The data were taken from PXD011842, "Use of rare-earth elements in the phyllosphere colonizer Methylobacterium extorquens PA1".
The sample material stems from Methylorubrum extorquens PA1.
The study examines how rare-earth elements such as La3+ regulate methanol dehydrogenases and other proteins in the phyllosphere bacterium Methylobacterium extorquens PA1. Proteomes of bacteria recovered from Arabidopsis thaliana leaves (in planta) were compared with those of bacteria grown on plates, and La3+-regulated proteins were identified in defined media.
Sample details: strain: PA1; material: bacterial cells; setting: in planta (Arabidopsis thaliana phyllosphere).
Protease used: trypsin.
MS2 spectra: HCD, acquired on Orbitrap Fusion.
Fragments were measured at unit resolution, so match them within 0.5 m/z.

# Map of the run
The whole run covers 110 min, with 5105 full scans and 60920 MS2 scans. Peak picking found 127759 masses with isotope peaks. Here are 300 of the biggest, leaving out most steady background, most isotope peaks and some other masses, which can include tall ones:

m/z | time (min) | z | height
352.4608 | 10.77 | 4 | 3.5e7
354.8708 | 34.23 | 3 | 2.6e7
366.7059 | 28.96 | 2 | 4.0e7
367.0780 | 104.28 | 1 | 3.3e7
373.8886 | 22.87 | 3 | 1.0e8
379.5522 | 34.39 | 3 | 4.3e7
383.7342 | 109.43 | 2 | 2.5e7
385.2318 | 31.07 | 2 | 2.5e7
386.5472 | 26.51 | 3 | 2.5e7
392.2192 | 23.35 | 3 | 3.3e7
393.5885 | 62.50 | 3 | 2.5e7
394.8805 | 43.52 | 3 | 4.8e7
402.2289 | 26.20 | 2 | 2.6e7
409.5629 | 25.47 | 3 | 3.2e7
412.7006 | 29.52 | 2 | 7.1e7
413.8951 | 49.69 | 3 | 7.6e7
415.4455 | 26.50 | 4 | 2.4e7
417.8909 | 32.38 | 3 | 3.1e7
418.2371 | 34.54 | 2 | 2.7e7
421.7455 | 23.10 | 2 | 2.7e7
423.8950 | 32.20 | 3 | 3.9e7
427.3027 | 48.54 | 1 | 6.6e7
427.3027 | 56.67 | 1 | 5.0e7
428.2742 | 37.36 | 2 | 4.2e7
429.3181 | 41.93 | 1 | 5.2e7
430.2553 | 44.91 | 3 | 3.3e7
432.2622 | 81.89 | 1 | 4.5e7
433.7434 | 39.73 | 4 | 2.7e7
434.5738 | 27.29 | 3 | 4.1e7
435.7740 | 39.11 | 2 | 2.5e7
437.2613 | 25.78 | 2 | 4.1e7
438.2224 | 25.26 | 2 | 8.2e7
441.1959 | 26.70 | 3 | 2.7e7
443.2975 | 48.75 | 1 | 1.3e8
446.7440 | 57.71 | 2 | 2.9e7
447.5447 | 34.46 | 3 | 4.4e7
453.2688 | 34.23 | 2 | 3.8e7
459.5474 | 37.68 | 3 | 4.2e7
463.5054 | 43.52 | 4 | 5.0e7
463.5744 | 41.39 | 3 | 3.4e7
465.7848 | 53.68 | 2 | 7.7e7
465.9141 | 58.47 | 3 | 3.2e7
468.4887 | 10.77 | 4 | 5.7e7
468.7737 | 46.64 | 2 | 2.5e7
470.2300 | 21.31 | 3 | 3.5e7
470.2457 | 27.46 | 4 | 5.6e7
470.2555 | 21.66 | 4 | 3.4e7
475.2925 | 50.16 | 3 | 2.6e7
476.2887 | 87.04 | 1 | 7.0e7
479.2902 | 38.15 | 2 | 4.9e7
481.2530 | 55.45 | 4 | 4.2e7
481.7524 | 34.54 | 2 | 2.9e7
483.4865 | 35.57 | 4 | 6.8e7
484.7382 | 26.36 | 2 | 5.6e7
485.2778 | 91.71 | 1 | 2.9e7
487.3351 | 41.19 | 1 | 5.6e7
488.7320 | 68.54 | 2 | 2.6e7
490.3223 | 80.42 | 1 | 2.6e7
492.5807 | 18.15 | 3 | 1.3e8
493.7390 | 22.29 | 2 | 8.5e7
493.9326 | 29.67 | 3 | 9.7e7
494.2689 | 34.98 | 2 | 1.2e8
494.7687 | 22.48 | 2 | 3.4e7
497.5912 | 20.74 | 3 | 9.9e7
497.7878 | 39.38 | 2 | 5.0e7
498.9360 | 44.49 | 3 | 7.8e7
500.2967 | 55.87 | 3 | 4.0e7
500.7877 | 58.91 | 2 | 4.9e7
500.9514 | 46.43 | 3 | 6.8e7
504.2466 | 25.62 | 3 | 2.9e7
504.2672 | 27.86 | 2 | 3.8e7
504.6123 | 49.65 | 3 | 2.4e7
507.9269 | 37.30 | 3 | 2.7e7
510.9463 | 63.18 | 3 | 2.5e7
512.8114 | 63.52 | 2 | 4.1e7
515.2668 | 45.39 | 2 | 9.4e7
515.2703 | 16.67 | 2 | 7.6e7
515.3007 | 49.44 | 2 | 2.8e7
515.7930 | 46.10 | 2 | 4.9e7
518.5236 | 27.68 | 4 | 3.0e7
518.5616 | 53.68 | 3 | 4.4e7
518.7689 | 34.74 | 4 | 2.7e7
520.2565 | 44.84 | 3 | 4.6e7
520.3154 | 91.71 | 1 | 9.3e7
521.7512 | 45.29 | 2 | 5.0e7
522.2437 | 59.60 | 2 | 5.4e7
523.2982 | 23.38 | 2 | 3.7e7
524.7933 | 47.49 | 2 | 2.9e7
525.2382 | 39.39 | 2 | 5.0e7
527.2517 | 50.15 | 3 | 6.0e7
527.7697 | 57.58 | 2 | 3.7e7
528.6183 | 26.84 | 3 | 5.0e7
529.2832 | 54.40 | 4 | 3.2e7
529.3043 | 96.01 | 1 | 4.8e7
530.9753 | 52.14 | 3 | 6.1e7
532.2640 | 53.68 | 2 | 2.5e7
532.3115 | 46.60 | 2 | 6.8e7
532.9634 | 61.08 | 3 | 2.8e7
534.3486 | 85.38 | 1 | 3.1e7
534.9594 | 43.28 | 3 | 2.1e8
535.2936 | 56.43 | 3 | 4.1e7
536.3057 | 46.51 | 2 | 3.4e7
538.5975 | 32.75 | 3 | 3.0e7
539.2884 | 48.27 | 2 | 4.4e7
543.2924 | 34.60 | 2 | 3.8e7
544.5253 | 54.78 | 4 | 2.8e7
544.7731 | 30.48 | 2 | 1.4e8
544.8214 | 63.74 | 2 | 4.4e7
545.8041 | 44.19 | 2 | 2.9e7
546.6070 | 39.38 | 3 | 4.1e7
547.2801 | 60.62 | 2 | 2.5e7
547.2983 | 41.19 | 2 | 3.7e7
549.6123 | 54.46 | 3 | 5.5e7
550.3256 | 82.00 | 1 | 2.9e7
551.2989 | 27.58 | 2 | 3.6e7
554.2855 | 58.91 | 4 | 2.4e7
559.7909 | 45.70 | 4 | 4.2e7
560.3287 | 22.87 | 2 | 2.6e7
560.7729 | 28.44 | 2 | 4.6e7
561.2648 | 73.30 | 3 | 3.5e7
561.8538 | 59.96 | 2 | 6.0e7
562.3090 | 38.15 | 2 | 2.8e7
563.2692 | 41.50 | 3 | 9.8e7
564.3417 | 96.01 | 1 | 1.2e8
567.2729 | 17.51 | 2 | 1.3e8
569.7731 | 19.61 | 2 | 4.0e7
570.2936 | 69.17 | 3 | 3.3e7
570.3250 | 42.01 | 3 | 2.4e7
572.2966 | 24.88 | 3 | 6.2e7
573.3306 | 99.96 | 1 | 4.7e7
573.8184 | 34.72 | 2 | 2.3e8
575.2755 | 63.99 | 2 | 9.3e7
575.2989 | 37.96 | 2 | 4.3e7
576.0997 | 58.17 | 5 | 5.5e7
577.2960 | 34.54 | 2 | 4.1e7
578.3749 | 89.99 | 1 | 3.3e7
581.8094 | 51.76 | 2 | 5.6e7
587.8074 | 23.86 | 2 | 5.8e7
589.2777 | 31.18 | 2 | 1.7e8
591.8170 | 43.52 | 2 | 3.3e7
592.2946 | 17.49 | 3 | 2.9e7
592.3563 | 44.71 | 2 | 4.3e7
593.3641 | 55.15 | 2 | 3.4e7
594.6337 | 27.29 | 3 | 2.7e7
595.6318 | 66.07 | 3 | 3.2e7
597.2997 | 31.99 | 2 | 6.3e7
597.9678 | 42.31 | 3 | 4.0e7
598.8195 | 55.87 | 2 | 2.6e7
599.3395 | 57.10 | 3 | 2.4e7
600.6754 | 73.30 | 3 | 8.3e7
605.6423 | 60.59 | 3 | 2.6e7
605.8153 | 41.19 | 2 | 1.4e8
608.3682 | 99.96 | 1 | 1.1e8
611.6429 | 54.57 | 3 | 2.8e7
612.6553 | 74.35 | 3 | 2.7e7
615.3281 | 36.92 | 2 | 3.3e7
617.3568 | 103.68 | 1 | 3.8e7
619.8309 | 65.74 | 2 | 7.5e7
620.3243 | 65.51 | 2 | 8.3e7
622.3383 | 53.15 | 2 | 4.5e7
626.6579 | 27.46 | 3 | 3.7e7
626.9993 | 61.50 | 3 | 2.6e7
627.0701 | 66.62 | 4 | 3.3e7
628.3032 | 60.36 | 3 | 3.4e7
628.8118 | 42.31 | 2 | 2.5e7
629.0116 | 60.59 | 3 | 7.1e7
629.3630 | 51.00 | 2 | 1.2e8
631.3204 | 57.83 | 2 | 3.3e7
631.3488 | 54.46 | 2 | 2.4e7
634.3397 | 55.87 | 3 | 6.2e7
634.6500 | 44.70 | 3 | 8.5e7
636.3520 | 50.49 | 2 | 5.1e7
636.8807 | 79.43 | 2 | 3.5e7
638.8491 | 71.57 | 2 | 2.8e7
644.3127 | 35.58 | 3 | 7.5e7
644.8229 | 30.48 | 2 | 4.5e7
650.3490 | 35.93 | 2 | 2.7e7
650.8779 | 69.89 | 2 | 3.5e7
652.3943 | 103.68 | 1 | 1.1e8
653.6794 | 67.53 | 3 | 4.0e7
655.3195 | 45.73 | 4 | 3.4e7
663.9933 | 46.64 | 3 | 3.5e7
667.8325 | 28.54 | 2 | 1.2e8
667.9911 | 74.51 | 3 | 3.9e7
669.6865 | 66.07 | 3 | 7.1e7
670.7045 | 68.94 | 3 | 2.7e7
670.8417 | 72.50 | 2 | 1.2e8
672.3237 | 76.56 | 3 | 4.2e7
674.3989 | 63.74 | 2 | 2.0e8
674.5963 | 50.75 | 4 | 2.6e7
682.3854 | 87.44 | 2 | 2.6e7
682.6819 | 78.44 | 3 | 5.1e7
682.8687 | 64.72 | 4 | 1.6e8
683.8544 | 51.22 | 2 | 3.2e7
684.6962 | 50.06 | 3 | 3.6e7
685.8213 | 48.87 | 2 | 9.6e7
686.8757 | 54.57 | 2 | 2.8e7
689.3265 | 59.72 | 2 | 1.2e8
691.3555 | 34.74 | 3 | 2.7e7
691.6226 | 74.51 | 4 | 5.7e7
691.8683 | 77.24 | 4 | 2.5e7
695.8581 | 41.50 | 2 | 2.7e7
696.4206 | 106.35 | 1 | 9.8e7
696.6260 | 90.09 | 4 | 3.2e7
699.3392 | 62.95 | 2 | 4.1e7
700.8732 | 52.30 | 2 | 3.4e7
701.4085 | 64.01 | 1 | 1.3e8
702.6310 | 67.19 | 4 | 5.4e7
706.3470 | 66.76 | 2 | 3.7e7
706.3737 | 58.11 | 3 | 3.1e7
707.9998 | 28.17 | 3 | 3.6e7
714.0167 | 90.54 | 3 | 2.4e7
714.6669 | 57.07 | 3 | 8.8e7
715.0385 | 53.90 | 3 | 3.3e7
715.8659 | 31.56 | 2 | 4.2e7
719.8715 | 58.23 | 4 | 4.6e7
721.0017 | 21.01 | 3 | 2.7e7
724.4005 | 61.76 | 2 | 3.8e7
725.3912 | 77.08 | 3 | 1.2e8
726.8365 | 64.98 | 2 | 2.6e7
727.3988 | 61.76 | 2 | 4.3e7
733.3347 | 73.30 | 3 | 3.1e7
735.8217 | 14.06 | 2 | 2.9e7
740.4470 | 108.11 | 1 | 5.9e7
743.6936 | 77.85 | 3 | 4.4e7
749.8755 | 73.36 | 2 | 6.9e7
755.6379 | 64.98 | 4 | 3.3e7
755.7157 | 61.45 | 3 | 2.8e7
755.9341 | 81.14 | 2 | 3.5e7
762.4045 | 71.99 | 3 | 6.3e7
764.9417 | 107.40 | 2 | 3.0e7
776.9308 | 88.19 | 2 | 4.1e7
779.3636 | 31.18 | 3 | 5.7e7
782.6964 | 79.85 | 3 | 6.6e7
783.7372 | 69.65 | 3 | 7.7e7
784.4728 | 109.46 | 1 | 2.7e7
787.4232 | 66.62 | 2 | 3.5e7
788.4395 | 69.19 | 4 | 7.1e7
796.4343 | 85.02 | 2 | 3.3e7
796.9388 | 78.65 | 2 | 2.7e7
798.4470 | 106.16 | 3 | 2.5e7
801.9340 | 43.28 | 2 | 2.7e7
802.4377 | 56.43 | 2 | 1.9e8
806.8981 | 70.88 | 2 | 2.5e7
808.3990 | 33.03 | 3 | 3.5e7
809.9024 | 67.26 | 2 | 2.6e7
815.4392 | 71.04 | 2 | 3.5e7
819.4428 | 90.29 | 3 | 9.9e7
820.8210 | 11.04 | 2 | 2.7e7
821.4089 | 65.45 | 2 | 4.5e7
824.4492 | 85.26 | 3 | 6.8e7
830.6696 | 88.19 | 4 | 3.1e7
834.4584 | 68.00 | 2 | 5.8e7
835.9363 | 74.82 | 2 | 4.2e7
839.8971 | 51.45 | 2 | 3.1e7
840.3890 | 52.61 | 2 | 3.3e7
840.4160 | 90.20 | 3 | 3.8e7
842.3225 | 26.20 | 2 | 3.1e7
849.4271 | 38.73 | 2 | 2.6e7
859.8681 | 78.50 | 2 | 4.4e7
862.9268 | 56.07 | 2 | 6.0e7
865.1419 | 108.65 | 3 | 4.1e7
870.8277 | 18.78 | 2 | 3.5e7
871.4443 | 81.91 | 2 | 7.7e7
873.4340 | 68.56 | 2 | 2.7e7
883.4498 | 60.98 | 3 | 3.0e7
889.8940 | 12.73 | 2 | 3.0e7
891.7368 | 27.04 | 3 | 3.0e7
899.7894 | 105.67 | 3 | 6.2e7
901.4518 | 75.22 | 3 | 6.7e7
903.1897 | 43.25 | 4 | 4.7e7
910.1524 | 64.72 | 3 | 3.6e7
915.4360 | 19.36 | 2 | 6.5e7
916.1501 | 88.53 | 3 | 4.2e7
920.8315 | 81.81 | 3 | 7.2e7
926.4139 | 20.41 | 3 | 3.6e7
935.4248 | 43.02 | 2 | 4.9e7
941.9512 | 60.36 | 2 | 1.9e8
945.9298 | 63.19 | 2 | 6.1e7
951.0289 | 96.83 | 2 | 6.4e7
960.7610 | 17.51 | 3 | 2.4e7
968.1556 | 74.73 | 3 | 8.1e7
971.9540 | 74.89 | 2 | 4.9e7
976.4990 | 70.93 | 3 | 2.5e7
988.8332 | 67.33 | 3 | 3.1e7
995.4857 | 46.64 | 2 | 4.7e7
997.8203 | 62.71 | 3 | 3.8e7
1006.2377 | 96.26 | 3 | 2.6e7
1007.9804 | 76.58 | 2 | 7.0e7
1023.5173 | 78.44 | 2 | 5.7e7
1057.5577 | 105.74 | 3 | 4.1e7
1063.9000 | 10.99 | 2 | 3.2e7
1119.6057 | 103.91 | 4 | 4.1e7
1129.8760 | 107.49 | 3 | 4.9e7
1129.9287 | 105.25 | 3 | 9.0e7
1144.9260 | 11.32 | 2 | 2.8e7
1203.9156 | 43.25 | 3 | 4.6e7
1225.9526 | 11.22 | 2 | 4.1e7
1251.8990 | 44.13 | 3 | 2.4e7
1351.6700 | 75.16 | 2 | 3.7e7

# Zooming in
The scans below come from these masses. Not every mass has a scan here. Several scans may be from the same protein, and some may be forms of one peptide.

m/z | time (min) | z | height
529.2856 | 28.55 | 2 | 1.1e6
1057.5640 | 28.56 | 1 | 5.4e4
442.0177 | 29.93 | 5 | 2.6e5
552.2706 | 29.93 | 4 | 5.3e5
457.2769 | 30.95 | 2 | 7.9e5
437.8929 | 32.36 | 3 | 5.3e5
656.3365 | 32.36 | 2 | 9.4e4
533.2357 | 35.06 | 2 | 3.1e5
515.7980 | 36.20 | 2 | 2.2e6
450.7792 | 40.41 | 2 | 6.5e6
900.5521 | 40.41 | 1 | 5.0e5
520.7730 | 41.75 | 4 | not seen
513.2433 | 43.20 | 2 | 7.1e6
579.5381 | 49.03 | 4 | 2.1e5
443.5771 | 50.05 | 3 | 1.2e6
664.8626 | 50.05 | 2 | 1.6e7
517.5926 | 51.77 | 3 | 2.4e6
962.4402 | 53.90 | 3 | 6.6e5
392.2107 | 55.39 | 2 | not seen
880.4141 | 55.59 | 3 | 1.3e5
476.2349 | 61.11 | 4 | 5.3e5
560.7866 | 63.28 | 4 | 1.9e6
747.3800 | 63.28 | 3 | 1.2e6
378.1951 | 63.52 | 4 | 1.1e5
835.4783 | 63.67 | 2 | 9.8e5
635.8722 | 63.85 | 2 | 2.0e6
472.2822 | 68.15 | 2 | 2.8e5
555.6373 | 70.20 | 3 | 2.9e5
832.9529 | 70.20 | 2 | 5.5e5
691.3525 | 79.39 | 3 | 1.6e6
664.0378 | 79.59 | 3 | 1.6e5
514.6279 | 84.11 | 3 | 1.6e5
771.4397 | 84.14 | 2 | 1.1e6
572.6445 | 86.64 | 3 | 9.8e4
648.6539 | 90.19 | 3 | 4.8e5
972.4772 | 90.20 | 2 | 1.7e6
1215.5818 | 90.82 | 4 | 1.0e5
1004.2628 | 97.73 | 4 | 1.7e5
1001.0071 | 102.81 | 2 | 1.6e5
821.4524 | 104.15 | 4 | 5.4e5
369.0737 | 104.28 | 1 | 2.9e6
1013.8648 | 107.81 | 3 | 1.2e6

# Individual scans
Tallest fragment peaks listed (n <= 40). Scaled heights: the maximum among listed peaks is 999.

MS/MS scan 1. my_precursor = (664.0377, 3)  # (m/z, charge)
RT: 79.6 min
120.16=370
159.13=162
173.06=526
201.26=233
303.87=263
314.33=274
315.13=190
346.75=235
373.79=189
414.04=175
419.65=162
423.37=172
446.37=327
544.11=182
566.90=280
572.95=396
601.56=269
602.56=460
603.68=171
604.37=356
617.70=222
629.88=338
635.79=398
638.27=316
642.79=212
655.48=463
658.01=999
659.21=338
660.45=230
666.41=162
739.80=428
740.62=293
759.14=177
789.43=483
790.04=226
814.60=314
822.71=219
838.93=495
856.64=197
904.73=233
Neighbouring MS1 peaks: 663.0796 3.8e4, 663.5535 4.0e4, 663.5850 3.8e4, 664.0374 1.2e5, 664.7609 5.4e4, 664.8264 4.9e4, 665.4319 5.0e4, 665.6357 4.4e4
Potential peptides: {"SLLVVFQAIDTGGKDGTIR": 0.99}
Matched peaks: [(120.16, "imm. F"), (201.26, "b_2"), (314.33, "b_3"), (373.79, "y_7^2"), (446.37, "y_4"), (544.11, "b_10^2"), (566.90, "y_11^2"), (602.56, "y_12^2"), (666.41, "y_13^2"), (739.80, "y_14^2"), (789.43, "y_15^2"), (838.93, "y_16^2"), (904.73, "y_9")]

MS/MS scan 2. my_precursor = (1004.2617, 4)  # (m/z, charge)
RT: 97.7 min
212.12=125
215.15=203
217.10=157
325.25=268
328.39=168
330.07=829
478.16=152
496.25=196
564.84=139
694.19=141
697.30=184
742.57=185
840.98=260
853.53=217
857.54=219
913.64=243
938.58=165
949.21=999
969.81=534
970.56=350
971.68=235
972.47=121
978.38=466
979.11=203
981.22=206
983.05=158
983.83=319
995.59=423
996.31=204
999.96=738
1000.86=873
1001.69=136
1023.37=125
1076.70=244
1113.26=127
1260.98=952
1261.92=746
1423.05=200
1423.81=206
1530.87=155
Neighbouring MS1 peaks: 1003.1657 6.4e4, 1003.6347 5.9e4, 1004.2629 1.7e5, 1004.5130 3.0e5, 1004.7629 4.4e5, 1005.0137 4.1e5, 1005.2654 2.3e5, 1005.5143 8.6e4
Potential peptides: {"SELMPLATIITPNLPEAATLLDEGEAGHENEAVAQGRR": 0.60, "something else": 0.40}
Matched peaks: [(217.10, "b_2"), (330.07, "b_3"), (742.57, "b_7"), (840.98, "y_24^3"), (938.58, "b_9-H2O"), (949.21, "y_27^3"), (969.81, "y_18^2"), (999.96, "parent-H2O^4"), (1000.86, "y_9"), (1001.69, "y_9 M+1"), (1076.70, "y_20^2"), (1260.98, "y_24^2"), (1423.05, "y_27^2")]

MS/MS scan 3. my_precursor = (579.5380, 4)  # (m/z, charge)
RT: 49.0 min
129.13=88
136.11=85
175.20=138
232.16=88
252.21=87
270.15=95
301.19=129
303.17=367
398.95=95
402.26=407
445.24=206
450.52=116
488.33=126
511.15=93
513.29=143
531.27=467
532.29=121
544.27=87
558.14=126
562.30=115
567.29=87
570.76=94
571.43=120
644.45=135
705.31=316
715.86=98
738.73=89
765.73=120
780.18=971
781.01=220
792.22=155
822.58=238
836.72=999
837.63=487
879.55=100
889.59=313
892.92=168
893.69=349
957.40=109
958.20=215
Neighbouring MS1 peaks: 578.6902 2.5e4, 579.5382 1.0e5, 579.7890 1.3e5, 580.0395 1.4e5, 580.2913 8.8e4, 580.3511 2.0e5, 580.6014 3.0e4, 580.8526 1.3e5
Potential peptides: {"AMERETEEERPAELLEVAGR": 0.99}
Matched peaks: [(175.20, "y_1"), (232.16, "y_2"), (303.17, "y_3"), (402.26, "y_4"), (488.33, "b_4"), (513.29, "y_5-H2O"), (531.27, "y_5"), (532.29, "y_5 M+1"), (558.14, "b_14^3"), (567.29, "y_15^3"), (644.45, "y_6"), (705.31, "y_18^3"), (780.18, "b_13^2"), (836.72, "b_14^2"), (892.92, "b_15^2"), (957.40, "b_16^2 or y_9")]

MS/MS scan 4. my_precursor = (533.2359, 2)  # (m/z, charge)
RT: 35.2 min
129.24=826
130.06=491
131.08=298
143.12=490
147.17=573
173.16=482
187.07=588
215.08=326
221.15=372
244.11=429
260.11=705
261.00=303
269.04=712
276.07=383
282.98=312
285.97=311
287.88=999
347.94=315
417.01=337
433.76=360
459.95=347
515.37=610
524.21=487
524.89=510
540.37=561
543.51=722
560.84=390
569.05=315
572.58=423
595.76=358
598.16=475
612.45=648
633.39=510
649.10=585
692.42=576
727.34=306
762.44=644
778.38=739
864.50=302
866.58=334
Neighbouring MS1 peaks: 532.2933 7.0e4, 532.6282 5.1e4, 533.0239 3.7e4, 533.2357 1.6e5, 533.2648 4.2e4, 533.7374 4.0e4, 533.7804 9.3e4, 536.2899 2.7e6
Potential peptides: unknown

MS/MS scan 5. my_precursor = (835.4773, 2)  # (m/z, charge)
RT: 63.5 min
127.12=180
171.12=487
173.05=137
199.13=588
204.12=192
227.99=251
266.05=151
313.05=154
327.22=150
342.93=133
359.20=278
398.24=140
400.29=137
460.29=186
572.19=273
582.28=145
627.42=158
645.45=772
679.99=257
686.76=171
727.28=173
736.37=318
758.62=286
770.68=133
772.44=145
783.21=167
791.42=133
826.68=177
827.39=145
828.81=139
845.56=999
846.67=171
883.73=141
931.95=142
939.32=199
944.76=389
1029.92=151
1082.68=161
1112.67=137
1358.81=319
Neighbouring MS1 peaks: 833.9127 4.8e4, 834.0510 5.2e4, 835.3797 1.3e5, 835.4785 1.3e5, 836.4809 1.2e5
Potential peptides: {"VVIGGDGQVSLGQTIVK": 0.99}
Matched peaks: [(171.12, "a_2"), (199.13, "b_2"), (359.20, "y_3"), (398.24, "a_5"), (460.29, "y_4"), (627.42, "y_6-H2O"), (645.45, "y_6"), (679.99, "y_14^2"), (736.37, "y_15^2"), (758.62, "y_7"), (826.68, "parent-H2O^2"), (845.56, "y_8"), (846.67, "y_8 M+1"), (944.76, "y_9"), (1082.68, "b_12"), (1112.67, "y_11-NH3"), (1358.81, "y_14")]

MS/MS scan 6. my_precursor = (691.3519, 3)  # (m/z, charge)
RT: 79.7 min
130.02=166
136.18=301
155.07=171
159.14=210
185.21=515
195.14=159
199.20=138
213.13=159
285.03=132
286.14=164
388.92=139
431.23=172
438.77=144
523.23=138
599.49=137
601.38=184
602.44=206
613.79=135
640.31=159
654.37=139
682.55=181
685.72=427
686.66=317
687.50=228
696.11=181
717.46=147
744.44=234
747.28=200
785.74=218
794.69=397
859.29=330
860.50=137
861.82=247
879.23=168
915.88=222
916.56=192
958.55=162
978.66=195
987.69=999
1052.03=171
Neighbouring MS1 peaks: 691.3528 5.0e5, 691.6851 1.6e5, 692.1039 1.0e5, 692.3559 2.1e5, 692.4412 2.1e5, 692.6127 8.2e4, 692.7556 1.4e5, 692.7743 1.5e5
Potential peptides: {"GALNETNGDLEAAVDWLRK": 0.90}
Matched peaks: [(130.02, "y_1-NH3"), (159.14, "imm. W"), (286.14, "y_2-NH3"), (602.44, "y_4"), (685.72, "parent-H2O^3"), (717.46, "y_5"), (794.69, "y_14^2"), (859.29, "y_15^2"), (915.88, "y_16^2"), (958.55, "y_8")]

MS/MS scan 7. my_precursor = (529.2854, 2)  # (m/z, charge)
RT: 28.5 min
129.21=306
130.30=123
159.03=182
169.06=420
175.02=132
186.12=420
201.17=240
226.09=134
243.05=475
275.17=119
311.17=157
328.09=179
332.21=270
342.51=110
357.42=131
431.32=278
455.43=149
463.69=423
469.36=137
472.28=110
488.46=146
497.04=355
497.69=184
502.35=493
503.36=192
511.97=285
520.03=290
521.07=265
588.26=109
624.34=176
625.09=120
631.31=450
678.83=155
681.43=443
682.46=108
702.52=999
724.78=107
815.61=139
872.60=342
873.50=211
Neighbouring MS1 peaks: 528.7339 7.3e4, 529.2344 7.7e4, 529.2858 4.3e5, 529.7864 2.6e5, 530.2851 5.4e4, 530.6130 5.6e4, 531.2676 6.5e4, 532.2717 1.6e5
Potential peptides: {"GQGLAEAVGGAK": 0.99}
Matched peaks: [(129.21, "y_1-H2O"), (169.06, "b_2-NH3"), (186.12, "b_2"), (201.17, "y_2-NH3"), (226.09, "b_3-NH3"), (243.05, "b_3"), (275.17, "y_3"), (332.21, "y_4"), (431.32, "y_5"), (502.35, "y_6"), (503.36, "y_6 M+1"), (631.31, "y_7"), (702.52, "y_8"), (815.61, "y_9"), (872.60, "y_10"), (873.50, "y_10 M+1")]

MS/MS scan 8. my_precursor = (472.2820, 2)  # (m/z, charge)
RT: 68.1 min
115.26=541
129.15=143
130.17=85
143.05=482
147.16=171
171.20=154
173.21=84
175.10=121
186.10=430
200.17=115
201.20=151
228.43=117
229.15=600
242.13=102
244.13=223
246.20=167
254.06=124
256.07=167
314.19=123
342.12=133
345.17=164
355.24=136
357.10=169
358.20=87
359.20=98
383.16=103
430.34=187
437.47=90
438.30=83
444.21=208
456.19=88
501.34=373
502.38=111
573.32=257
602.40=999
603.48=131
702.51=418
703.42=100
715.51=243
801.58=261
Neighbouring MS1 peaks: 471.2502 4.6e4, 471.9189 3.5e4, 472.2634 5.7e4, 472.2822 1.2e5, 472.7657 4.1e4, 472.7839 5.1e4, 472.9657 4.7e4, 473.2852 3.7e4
Potential peptides: {"[Carbamyl]-ANITAALVK": 0.85, "something else": 0.15}
Matched peaks: [(115.26, "b_1"), (129.15, "y_1-H2O"), (147.16, "y_1"), (201.20, "a_2"), (229.15, "b_2"), (246.20, "y_2"), (314.19, "a_3"), (342.12, "b_3"), (359.20, "y_3"), (430.34, "y_4"), (501.34, "y_5"), (502.38, "y_5 M+1"), (602.40, "y_6"), (603.48, "y_6 M+1"), (715.51, "y_7")]

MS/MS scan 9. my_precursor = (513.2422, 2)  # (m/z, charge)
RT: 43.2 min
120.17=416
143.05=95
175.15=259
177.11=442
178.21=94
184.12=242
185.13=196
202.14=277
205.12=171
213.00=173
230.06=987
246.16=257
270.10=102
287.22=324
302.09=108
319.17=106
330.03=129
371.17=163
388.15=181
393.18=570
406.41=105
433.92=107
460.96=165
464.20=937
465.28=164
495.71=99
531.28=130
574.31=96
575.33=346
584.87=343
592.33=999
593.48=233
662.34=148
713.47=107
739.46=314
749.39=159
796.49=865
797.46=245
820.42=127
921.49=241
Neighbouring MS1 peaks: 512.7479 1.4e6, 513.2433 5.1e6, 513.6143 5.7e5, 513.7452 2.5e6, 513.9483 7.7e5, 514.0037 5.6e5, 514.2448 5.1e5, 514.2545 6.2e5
Potential peptides: {"NDGFQAFAR": 0.99}
Matched peaks: [(120.17, "imm. F"), (175.15, "y_1"), (202.14, "a_2"), (213.00, "b_2-NH3"), (230.06, "b_2"), (246.16, "y_2"), (270.10, "b_3-NH3"), (287.22, "b_3"), (393.18, "y_3"), (464.20, "y_4"), (465.28, "y_4 M+1"), (574.31, "y_5-H2O"), (575.33, "y_5-NH3"), (592.33, "y_5"), (593.48, "y_5 M+1"), (739.46, "y_6"), (796.49, "y_7"), (797.46, "y_7 M+1")]

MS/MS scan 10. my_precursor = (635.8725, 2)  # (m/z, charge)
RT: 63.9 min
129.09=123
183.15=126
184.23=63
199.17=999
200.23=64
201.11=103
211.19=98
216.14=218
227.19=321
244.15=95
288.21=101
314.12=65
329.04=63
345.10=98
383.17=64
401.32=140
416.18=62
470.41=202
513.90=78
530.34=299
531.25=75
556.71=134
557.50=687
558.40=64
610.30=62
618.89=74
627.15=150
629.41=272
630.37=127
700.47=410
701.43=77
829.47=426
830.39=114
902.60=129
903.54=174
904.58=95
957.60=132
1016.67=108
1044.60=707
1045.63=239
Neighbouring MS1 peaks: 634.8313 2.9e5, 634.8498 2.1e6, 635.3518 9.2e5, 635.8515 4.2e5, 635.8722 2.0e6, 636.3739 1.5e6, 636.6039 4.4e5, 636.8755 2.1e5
Potential peptides: {"LISQEAVEILR": 0.99}
Matched peaks: [(199.17, "a_2"), (227.19, "b_2"), (288.21, "y_2"), (314.12, "b_3"), (383.17, "y_3-H2O"), (401.32, "y_3"), (470.41, "y_8-H2O^2"), (513.90, "y_9-H2O^2"), (530.34, "y_4"), (531.25, "y_4 M+1"), (627.15, "parent-H2O^2"), (629.41, "y_5"), (630.37, "y_5 M+1"), (700.47, "y_6"), (701.43, "y_6 M+1"), (829.47, "y_7"), (830.39, "y_7 M+1"), (957.60, "y_8"), (1044.60, "y_9"), (1045.63, "y_9 M+1")]

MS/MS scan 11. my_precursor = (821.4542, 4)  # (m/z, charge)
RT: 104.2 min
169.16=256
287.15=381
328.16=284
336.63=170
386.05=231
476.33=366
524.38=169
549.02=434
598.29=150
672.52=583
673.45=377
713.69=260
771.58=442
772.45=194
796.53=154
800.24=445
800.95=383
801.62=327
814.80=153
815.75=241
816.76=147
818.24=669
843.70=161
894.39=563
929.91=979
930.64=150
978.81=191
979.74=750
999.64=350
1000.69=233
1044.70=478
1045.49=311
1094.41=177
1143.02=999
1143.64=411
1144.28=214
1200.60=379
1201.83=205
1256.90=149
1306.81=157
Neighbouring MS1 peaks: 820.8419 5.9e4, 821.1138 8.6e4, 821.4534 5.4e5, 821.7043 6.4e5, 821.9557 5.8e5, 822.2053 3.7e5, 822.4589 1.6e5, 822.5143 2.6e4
Potential peptides: {"HAPGIPVVLDPVMVATSGDRLISQEAVEILR": 0.90}
Matched peaks: [(287.15, "b_6^2"), (336.63, "b_7^2"), (476.33, "b_5"), (549.02, "b_11^2"), (598.29, "b_12^2"), (672.52, "b_7"), (713.69, "b_14^2"), (771.58, "b_8"), (772.45, "b_8 M+1"), (843.70, "y_15^2"), (894.39, "y_16^2"), (929.91, "y_17^2"), (999.64, "b_10"), (1000.69, "b_10 M+1"), (1044.70, "y_9"), (1094.41, "y_20^2"), (1143.02, "y_21^2"), (1200.60, "y_22^2"), (1256.90, "y_23^2")]

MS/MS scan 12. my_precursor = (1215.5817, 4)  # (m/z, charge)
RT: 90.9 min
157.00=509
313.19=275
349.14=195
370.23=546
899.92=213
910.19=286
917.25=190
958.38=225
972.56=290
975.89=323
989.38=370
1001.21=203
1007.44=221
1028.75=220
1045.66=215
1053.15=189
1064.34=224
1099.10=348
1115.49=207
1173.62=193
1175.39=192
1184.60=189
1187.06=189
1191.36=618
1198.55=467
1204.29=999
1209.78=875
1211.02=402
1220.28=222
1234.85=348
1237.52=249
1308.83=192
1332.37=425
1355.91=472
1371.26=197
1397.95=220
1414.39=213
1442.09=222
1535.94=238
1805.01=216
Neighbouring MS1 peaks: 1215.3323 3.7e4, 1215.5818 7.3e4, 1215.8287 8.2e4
Potential peptides: no peptide assigned

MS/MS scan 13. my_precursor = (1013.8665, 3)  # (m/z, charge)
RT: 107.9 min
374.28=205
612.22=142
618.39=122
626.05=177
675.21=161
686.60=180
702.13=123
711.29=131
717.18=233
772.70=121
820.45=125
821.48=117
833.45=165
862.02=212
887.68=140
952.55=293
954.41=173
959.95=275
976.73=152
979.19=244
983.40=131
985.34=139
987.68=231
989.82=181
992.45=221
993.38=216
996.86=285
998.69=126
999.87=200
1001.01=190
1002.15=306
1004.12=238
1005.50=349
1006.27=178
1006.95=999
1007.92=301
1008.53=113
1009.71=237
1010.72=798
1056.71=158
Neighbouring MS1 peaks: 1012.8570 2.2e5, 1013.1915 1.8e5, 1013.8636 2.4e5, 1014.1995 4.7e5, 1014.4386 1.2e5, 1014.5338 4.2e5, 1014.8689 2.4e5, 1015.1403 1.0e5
Potential peptides: {"GVQAIHDVPADFVAAQIDSVFSDLAVGAVK": 0.60, "something else": 0.40}
Matched peaks: [(374.28, "y_4"), (626.05, "b_12^2"), (820.45, "b_8")]

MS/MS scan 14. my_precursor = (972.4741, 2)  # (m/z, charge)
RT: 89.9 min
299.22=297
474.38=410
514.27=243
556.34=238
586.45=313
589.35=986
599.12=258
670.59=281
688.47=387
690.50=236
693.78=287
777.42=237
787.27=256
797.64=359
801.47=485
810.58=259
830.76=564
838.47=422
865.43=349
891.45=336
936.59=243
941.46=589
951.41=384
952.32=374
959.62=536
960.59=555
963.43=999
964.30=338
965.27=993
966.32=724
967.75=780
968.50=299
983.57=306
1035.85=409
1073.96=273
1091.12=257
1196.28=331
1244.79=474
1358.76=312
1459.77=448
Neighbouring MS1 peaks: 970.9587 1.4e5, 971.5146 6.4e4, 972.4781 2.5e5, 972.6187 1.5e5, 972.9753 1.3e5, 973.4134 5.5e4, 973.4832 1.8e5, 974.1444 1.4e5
Potential peptides: {"GALNETNGDLEAAVDWLR": 0.90}
Matched peaks: [(474.38, "y_3"), (586.45, "b_6"), (589.35, "y_4"), (688.47, "y_5"), (959.62, "y_8"), (963.43, "parent-H2O^2"), (968.50, "b_10-NH3"), (1244.79, "y_11"), (1358.76, "y_12"), (1459.77, "y_13")]

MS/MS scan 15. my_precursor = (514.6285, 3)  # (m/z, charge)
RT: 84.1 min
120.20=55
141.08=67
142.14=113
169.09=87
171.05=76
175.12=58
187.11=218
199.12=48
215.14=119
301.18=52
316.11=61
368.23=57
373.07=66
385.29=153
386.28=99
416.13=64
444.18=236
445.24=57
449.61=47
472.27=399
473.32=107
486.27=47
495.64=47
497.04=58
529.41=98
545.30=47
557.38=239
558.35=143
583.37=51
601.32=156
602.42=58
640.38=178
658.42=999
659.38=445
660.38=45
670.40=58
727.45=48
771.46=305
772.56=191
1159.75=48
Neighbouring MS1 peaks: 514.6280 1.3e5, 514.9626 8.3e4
Potential peptides: {"ITPAFGAILGESPIR": 0.99}
Matched peaks: [(120.20, "imm. F"), (175.12, "y_1"), (187.11, "a_2"), (215.14, "b_2"), (301.18, "y_5^2"), (368.23, "y_3-NH3"), (385.29, "y_3"), (472.27, "y_4"), (473.32, "y_4 M+1"), (583.37, "y_5-H2O"), (601.32, "y_5"), (602.42, "y_5 M+1"), (640.38, "y_6-H2O or b_7-H2O"), (658.42, "y_6 or b_7"), (771.46, "y_7 or b_8"), (1159.75, "y_11")]

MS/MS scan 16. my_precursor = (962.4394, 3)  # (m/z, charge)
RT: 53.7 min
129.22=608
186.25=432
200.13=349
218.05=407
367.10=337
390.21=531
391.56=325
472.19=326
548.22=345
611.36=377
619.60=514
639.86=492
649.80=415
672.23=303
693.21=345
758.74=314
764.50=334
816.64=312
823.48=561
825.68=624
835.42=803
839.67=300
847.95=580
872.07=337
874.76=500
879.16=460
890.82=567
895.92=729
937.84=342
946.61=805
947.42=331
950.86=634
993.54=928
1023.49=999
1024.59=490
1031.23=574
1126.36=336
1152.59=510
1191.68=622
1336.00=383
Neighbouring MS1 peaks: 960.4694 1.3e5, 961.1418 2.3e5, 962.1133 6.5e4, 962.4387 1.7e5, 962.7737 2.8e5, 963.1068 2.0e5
Potential peptides: no reliable match

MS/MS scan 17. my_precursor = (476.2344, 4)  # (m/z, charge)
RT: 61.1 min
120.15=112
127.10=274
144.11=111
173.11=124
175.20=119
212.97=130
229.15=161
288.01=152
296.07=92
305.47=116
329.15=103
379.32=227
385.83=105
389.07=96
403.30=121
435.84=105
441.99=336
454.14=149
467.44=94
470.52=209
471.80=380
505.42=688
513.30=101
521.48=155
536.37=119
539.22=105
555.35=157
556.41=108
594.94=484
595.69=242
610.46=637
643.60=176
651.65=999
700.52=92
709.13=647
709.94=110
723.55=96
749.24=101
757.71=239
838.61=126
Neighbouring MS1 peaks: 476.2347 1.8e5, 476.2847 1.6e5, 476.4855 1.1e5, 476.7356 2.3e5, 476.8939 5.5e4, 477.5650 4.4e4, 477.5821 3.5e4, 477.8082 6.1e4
Potential peptides: {"GDDTPDIFVHMETLRR": 0.99}
Matched peaks: [(120.15, "imm. F"), (173.11, "b_2"), (175.20, "y_1"), (288.01, "b_3"), (389.07, "b_4"), (403.30, "y_6^2"), (505.42, "y_12^3"), (521.48, "y_8^2"), (539.22, "y_13^3"), (594.94, "y_9^2"), (651.65, "y_10^2"), (709.13, "y_11^2"), (757.71, "y_12^2")]

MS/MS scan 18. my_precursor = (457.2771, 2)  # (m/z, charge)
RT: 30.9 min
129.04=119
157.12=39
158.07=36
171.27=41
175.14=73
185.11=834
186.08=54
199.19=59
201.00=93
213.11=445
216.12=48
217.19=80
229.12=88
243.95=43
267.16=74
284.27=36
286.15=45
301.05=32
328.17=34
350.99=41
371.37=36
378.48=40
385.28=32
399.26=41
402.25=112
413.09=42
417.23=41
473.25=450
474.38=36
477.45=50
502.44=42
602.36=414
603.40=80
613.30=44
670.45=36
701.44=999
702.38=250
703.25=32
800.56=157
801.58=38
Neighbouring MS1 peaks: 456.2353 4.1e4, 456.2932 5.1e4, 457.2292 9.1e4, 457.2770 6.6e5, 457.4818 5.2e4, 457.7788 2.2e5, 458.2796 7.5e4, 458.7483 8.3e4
Potential peptides: {"IVVEAVQR": 0.99}
Matched peaks: [(157.12, "y_1-H2O"), (175.14, "y_1"), (185.11, "a_2"), (213.11, "b_2"), (284.27, "a_3"), (286.15, "y_2-NH3"), (385.28, "y_3-NH3"), (402.25, "y_3"), (473.25, "y_4"), (474.38, "y_4 M+1"), (602.36, "y_5"), (603.40, "y_5 M+1"), (701.44, "y_6"), (702.38, "y_6 M+1"), (800.56, "y_7"), (801.58, "y_7 M+1")]

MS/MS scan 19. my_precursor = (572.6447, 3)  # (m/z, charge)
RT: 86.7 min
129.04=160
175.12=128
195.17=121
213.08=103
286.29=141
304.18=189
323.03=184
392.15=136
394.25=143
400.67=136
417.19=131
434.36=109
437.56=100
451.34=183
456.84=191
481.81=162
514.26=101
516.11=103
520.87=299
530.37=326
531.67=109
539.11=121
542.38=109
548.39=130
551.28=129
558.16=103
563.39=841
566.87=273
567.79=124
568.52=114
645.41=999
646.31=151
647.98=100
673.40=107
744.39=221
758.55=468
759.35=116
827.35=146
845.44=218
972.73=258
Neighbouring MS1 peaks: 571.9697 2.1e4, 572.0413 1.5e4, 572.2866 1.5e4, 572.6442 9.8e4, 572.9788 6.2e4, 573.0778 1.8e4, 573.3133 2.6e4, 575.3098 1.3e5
Potential peptides: {"SKDENVATLLDLLER": 0.99}
Matched peaks: [(175.12, "y_1"), (304.18, "y_2"), (417.19, "y_3"), (530.37, "y_4"), (566.87, "parent-H2O^3"), (645.41, "y_5"), (646.31, "y_5 M+1"), (673.40, "b_6"), (744.39, "b_7"), (758.55, "y_6"), (759.35, "y_6 M+1"), (845.44, "b_8"), (972.73, "y_8")]

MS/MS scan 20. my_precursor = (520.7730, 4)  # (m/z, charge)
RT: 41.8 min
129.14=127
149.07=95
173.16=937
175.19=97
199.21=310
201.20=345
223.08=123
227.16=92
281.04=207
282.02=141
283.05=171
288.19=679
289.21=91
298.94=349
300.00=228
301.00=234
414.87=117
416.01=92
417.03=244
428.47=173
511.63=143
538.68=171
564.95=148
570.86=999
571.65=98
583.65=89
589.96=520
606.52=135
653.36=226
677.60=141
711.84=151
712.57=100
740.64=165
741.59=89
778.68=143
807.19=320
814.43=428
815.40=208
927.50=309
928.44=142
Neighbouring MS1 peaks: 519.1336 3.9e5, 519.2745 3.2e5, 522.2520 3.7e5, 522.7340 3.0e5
Potential peptides: {"TVLGPGSDAAHGNHLHLDLR": 0.99}
Matched peaks: [(173.16, "a_2"), (175.19, "y_1"), (201.20, "b_2"), (288.19, "y_2"), (428.47, "y_11^3"), (570.86, "y_16^3"), (606.52, "y_10^2"), (653.36, "y_5"), (677.60, "y_12^2"), (778.68, "y_14^2"), (807.19, "y_15^2")]

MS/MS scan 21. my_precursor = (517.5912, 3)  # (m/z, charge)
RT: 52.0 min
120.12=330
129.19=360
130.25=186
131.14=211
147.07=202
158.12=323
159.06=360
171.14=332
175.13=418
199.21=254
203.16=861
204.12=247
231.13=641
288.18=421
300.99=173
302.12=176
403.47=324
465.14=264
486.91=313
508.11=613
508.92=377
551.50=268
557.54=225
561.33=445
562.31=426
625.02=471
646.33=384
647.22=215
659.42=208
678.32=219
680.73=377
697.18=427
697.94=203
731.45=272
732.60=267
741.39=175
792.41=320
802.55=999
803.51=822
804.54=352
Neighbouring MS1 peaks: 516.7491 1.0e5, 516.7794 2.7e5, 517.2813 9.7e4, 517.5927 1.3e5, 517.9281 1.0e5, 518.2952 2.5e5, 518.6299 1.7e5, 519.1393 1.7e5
Potential peptides: not identified

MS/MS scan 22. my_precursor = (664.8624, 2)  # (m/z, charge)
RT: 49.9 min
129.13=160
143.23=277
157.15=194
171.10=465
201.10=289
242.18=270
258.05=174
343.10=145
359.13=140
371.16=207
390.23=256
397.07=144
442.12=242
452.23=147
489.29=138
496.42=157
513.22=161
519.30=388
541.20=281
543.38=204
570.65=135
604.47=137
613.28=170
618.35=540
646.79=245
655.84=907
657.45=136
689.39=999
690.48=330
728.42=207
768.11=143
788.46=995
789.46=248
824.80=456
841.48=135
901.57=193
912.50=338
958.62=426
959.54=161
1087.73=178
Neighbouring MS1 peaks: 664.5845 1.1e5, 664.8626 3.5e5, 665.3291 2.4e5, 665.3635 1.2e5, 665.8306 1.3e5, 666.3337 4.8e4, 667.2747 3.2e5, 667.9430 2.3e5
Potential peptides: {"VAAEGLVAVESAGR": 0.99}
Matched peaks: [(143.23, "a_2"), (157.15, "y_1-H2O"), (171.10, "b_2"), (242.18, "b_3"), (371.16, "b_4"), (390.23, "y_4"), (519.30, "y_5"), (541.20, "b_6"), (618.35, "y_6"), (655.84, "parent-H2O^2"), (689.39, "y_7"), (690.48, "y_7 M+1"), (788.46, "y_8"), (789.46, "y_8 M+1"), (901.57, "y_9"), (958.62, "y_10"), (959.54, "y_10 M+1"), (1087.73, "y_11")]

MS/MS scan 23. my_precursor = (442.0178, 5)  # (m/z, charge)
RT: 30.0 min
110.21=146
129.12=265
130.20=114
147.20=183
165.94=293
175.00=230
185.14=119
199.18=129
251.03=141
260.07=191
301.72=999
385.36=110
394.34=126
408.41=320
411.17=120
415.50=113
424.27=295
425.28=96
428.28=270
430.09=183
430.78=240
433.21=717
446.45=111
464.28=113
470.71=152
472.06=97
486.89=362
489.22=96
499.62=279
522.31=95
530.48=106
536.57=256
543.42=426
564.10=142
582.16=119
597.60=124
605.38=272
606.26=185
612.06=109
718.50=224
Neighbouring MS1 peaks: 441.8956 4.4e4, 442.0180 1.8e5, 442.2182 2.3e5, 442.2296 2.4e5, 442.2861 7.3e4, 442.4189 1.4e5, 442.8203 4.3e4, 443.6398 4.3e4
Potential peptides: {"GGHGEGSESADHLIAADGTLRR": 0.99}
Matched peaks: [(110.21, "imm. H"), (175.00, "y_1"), (301.72, "y_5^2"), (408.41, "y_11^3"), (486.89, "y_9^2"), (499.62, "y_14^3"), (543.42, "y_10^2"), (582.16, "b_7"), (612.06, "y_11^2")]

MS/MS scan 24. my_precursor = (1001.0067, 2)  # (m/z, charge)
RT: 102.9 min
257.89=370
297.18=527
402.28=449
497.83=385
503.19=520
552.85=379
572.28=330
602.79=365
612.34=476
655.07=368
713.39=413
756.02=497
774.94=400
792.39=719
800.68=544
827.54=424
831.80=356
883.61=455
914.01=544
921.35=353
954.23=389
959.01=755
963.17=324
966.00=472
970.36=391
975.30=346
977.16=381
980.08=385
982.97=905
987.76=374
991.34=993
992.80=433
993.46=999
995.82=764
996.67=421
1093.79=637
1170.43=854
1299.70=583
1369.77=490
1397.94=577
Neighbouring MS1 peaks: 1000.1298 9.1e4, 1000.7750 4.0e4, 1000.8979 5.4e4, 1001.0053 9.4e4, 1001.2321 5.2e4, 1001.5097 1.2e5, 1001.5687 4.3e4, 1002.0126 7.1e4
Potential peptides: {"GTVIGGFAGATADAFTLFER": 0.60, "something else": 0.40}
Matched peaks: [(883.61, "y_7"), (1170.43, "y_10"), (1369.77, "y_13")]

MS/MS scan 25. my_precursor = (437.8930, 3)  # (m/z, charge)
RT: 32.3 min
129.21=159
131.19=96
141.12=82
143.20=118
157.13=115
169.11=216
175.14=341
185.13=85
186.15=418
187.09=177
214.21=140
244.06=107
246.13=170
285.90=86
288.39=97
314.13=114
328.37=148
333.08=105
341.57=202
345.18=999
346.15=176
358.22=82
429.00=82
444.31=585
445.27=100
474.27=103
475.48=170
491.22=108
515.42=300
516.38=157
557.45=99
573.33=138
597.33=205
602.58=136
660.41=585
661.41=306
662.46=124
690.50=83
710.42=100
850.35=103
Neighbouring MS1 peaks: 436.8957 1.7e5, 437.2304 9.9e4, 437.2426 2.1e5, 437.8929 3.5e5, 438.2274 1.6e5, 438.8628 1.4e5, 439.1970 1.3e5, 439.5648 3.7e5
Potential peptides: {"SNEHELSAVGLR": 0.99}
Matched peaks: [(157.13, "y_1-H2O"), (175.14, "y_1"), (185.13, "b_2-NH3"), (288.39, "y_2"), (314.13, "b_3-NH3"), (345.18, "y_3"), (358.22, "y_7^2"), (444.31, "y_4"), (445.27, "y_4 M+1"), (475.48, "b_9-H2O^2"), (491.22, "y_9^2"), (515.42, "y_5"), (597.33, "b_5"), (602.58, "y_6"), (710.42, "b_6")]

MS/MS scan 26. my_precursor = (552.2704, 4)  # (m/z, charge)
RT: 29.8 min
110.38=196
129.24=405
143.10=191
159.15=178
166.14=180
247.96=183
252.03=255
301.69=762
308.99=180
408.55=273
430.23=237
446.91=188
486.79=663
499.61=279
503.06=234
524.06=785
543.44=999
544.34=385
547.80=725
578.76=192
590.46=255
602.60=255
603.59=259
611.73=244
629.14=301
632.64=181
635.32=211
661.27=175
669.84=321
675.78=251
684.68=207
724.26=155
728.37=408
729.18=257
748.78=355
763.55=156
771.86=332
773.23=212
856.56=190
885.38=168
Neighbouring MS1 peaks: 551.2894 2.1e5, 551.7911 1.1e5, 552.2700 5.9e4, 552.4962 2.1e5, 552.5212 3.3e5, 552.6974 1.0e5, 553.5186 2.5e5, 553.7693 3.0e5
The same neutral mass as scan 23, in a different charge state and at about the same time. Shared peaks include scan 23's y_5^2, y_9^2, y_10^2, y_11^2, y_11^3 and y_14^3.
Potential peptides: {"GGHGEGSESADHLIAADGTLRR": 0.99}
Matched peaks: [(166.14, "y_2^2"), (252.03, "b_3"), (301.69, "y_5^2"), (308.99, "b_4"), (408.55, "y_11^3"), (430.23, "y_8^2"), (446.91, "y_12^3"), (486.79, "y_9^2"), (499.61, "y_14^3"), (543.44, "y_10^2"), (547.80, "parent-H2O^4"), (590.46, "y_17^3"), (611.73, "y_11^2"), (669.84, "y_12^2"), (748.78, "y_14^2"), (856.56, "y_16^2"), (885.38, "y_17^2")]

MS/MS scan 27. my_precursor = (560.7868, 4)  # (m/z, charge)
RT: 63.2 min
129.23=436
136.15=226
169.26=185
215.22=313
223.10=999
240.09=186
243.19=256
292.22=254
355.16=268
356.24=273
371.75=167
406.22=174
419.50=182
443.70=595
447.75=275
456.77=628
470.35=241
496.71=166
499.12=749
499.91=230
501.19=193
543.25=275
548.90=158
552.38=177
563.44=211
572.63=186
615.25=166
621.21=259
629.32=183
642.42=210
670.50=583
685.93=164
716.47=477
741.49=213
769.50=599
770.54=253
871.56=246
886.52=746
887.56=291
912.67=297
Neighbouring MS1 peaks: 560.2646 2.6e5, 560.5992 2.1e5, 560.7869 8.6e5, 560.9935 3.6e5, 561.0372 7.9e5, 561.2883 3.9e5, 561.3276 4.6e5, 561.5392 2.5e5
Potential peptides: {"SYYKEVTLLEQPFVHDGSK": 0.90}
Matched peaks: [(129.23, "y_1-H2O"), (136.15, "imm. Y"), (223.10, "a_2"), (406.22, "y_4"), (443.70, "y_8^2"), (543.25, "y_5"), (563.44, "y_10-H2O^2"), (572.63, "y_10^2"), (642.42, "y_6"), (871.56, "b_7"), (886.52, "y_8"), (887.56, "y_8 M+1")]

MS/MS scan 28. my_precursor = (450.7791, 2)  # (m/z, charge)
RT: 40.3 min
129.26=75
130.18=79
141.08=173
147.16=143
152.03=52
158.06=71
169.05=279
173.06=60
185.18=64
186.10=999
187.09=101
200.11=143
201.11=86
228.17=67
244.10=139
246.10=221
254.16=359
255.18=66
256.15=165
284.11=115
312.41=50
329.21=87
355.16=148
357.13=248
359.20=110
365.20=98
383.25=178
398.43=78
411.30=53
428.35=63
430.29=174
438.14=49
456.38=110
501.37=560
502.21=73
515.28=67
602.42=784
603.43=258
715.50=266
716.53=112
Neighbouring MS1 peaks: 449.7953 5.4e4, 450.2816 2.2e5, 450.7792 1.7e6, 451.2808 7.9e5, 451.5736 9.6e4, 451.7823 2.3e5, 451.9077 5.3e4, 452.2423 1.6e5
Compared with scan 8, this peptide measures about 43.01 Da lighter. Shared peaks include scan 8's y_1, y_2, y_3, y_4, y_5, y_6 and y_7. Moved by the same mass: that scan's b_2 to 186.10.
Potential peptides: {"ANITAALVK": 0.99}
Matched peaks: [(129.26, "y_1-H2O"), (130.18, "y_1-NH3"), (147.16, "y_1"), (158.06, "a_2"), (169.05, "b_2-NH3"), (186.10, "b_2"), (228.17, "y_2-H2O"), (246.10, "y_2"), (359.20, "y_3"), (383.25, "b_4-NH3"), (430.29, "y_4"), (501.37, "y_5"), (502.21, "y_5 M+1"), (602.42, "y_6"), (603.43, "y_6 M+1"), (715.50, "y_7"), (716.53, "y_7 M+1")]

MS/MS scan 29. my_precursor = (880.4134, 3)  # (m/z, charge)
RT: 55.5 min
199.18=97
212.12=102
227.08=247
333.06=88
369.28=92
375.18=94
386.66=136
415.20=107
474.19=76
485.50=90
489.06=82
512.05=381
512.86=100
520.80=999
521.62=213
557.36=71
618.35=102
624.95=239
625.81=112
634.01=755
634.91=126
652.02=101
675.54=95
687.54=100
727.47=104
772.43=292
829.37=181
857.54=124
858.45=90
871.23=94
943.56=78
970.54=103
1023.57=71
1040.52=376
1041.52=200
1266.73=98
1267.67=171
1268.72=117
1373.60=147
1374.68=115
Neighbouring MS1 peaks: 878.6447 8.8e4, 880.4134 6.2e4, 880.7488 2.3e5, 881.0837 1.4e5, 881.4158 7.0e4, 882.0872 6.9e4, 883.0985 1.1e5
Potential peptides: {"VLRPDFEIC[Carbamidomethyl]DGAPEPNGPGGGGQGSR": 0.90}
Matched peaks: [(369.28, "b_3"), (386.66, "y_9^2"), (415.20, "y_10^2"), (520.80, "y_12^2"), (618.35, "y_7"), (624.95, "y_14-H2O^2"), (634.01, "y_14^2"), (652.02, "b_11^2"), (675.54, "y_8"), (687.54, "b_12^2"), (772.43, "y_9"), (829.37, "y_10"), (857.54, "b_7"), (943.56, "y_11"), (970.54, "b_8"), (1023.57, "y_12-NH3"), (1040.52, "y_12"), (1041.52, "y_12 M+1"), (1266.73, "y_14"), (1373.60, "b_12"), (1374.68, "b_12 M+1")]

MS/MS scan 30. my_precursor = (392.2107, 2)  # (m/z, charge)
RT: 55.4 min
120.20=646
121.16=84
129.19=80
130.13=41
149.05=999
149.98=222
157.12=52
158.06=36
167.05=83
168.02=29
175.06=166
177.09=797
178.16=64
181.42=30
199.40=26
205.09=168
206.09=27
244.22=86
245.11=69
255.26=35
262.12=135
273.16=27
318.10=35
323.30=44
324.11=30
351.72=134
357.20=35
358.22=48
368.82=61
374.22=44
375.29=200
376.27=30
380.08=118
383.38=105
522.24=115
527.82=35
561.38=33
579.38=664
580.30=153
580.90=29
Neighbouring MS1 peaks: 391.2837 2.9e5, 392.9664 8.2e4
Potential peptides: {"GFGFLSR": 0.99}
Matched peaks: [(120.20, "imm. F"), (157.12, "y_1-H2O"), (175.06, "y_1"), (177.09, "a_2"), (205.09, "b_2"), (244.22, "y_2-H2O or b_3-H2O"), (262.12, "b_3 or y_2"), (357.20, "y_3-H2O"), (358.22, "y_3-NH3"), (375.29, "y_3"), (376.27, "y_3 M+1"), (383.38, "parent-H2O^2"), (522.24, "y_4 or b_5"), (561.38, "y_5-H2O"), (579.38, "y_5"), (580.30, "y_5 M+1")]

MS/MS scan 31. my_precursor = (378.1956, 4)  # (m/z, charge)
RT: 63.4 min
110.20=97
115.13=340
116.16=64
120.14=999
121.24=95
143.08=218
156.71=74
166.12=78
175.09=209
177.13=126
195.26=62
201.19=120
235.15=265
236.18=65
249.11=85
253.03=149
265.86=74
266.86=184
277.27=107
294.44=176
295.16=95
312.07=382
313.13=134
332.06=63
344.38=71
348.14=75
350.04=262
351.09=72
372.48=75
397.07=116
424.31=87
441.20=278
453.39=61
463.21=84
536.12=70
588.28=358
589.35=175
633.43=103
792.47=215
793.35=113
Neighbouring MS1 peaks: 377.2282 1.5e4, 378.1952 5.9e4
Potential peptides: {"AAPHDILGFFEHR": 0.99}
Matched peaks: [(110.20, "imm. H"), (115.13, "a_2"), (120.14, "imm. F"), (143.08, "b_2"), (156.71, "y_2^2"), (175.09, "y_1"), (312.07, "y_2"), (397.07, "y_6^2"), (424.31, "y_10^3 or y_3-NH3"), (441.20, "y_3"), (588.28, "y_4"), (589.35, "y_4 M+1"), (792.47, "y_6"), (793.35, "y_6 M+1")]

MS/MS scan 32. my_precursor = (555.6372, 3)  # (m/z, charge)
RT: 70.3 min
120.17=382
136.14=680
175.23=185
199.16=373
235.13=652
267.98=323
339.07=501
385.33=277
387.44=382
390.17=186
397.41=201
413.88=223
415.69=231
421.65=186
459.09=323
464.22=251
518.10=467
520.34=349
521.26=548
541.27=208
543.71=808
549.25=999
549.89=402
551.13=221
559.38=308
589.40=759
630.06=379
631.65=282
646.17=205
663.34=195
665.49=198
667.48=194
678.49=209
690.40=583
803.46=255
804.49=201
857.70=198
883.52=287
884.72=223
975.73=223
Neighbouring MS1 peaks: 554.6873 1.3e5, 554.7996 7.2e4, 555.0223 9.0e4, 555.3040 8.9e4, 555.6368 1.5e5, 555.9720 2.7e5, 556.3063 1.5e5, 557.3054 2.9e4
Potential peptides: {"VYGASVITALTAQNTR": 0.90}
Matched peaks: [(136.14, "imm. Y"), (175.23, "y_1"), (235.13, "a_2"), (387.44, "b_8-H2O^2"), (390.17, "y_3"), (518.10, "y_4"), (549.89, "parent-H2O^3"), (589.40, "y_5"), (690.40, "y_6 or b_7"), (803.46, "y_7")]

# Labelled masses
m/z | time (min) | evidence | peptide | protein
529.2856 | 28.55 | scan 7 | GQGLAEAVGGAK | a variant or close relative of thiD
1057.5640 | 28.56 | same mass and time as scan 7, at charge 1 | GQGLAEAVGGAK | a variant or close relative of thiD
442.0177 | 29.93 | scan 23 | GGHGEGSESADHLIAADGTLRR | thiD
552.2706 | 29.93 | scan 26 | GGHGEGSESADHLIAADGTLRR | thiD
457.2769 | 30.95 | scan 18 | IVVEAVQR | Cold-shock protein (A0A1S1NZY6)
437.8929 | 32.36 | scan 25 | SNEHELSAVGLR | Cold-shock protein (A0A1S1NZY6)
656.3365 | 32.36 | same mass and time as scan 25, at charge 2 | SNEHELSAVGLR | Cold-shock protein (A0A1S1NZY6)
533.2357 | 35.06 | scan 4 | unknown | -
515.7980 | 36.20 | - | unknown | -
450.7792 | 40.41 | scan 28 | ANITAALVK | tsf
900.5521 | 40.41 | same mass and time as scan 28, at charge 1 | ANITAALVK | tsf
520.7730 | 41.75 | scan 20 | TVLGPGSDAAHGNHLHLDLR | Extensin family protein (A0AAX3WJ39)
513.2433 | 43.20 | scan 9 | NDGFQAFAR | tsf
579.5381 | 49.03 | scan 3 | AMERETEEERPAELLEVAGR | Cold-shock protein (A0A1S1NZY6)
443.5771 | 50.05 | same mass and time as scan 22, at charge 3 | VAAEGLVAVESAGR | tsf
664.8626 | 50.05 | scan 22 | VAAEGLVAVESAGR | tsf
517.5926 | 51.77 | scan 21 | unknown | -
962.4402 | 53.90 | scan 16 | unknown | -
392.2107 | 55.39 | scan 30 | GFGFLSR | Cold-shock protein (A0A1S1NZY6)
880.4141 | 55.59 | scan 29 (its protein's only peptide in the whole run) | VLRPDFEIC[Carbamidomethyl]DGAPEPNGPGGGGQGSR | dUTP diphosphatase (B7KUG1) (rests on one peptide)
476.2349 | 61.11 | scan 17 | GDDTPDIFVHMETLRR | Cold-shock protein (A0A1S1NZY6)
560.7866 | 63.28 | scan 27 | SYYKEVTLLEQPFVHDGSK | tsf
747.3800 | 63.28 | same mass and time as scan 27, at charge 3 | SYYKEVTLLEQPFVHDGSK | tsf
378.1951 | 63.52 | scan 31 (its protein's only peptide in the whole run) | AAPHDILGFFEHR | Uncharacterized protein (A0A1S1P4E5) (rests on one peptide)
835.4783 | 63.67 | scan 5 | VVIGGDGQVSLGQTIVK | hslV
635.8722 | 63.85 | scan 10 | LISQEAVEILR | thiD
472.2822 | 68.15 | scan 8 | [Carbamyl]-ANITAALVK | tsf
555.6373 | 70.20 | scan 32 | VYGASVITALTAQNTR | thiD
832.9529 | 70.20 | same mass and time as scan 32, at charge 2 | VYGASVITALTAQNTR | thiD
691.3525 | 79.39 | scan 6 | GALNETNGDLEAAVDWLRK | tsf
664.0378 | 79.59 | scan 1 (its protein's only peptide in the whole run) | SLLVVFQAIDTGGKDGTIR | Polyphosphate kinase 2 family protein (A0AAX3WDG6) (rests on one peptide)
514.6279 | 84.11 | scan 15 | ITPAFGAILGESPIR | Uncharacterized protein (A0AAX3WDK9)
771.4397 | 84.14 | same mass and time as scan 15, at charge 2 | ITPAFGAILGESPIR | Uncharacterized protein (A0AAX3WDK9)
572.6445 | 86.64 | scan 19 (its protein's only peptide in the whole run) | SKDENVATLLDLLER | Carrier domain-containing protein (A0A2N9ALZ0) (rests on one peptide)
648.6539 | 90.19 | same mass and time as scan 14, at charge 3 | GALNETNGDLEAAVDWLR | tsf
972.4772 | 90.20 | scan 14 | GALNETNGDLEAAVDWLR | tsf
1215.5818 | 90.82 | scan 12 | unknown | -
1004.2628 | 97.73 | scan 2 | SELMPLATIITPNLPEAATLLDEGEAGHENEAVAQGRR (uncertain) | thiD, if the peptide is right
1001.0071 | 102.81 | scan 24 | GTVIGGFAGATADAFTLFER (uncertain) | hslV, if the peptide is right
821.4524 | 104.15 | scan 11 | HAPGIPVVLDPVMVATSGDRLISQEAVEILR | thiD
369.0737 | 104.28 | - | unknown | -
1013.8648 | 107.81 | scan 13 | GVQAIHDVPADFVAAQIDSVFSDLAVGAVK (uncertain) | thiD, if the peptide is right

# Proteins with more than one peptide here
- Scans 3, 17, 18, 25 and 30: 5 peptides of Cold-shock protein (BK022_25445, A0A1S1NZY6, Methylorubrum extorquens). These scans cover residues 2-13, 21-40, 83-90 and 141-163 of its 202 residues.
- Scans 6, 8, 9, 14, 22, 27 and 28: 6 peptides of Elongation factor Ts (tsf, A9W4G4, Methylorubrum extorquens). These scans cover residues 2-10, 25-43, 56-69, 86-94 and 240-258 of its 306 residues.
- Scans 7, 10, 11, 23, 26 and 32: 5 peptides of hydroxymethylpyrimidine kinase (thiD, A0A2N9AJC6, Methylorubrum extorquens) or of its close relatives. Scans 2 and 13 may belong here too.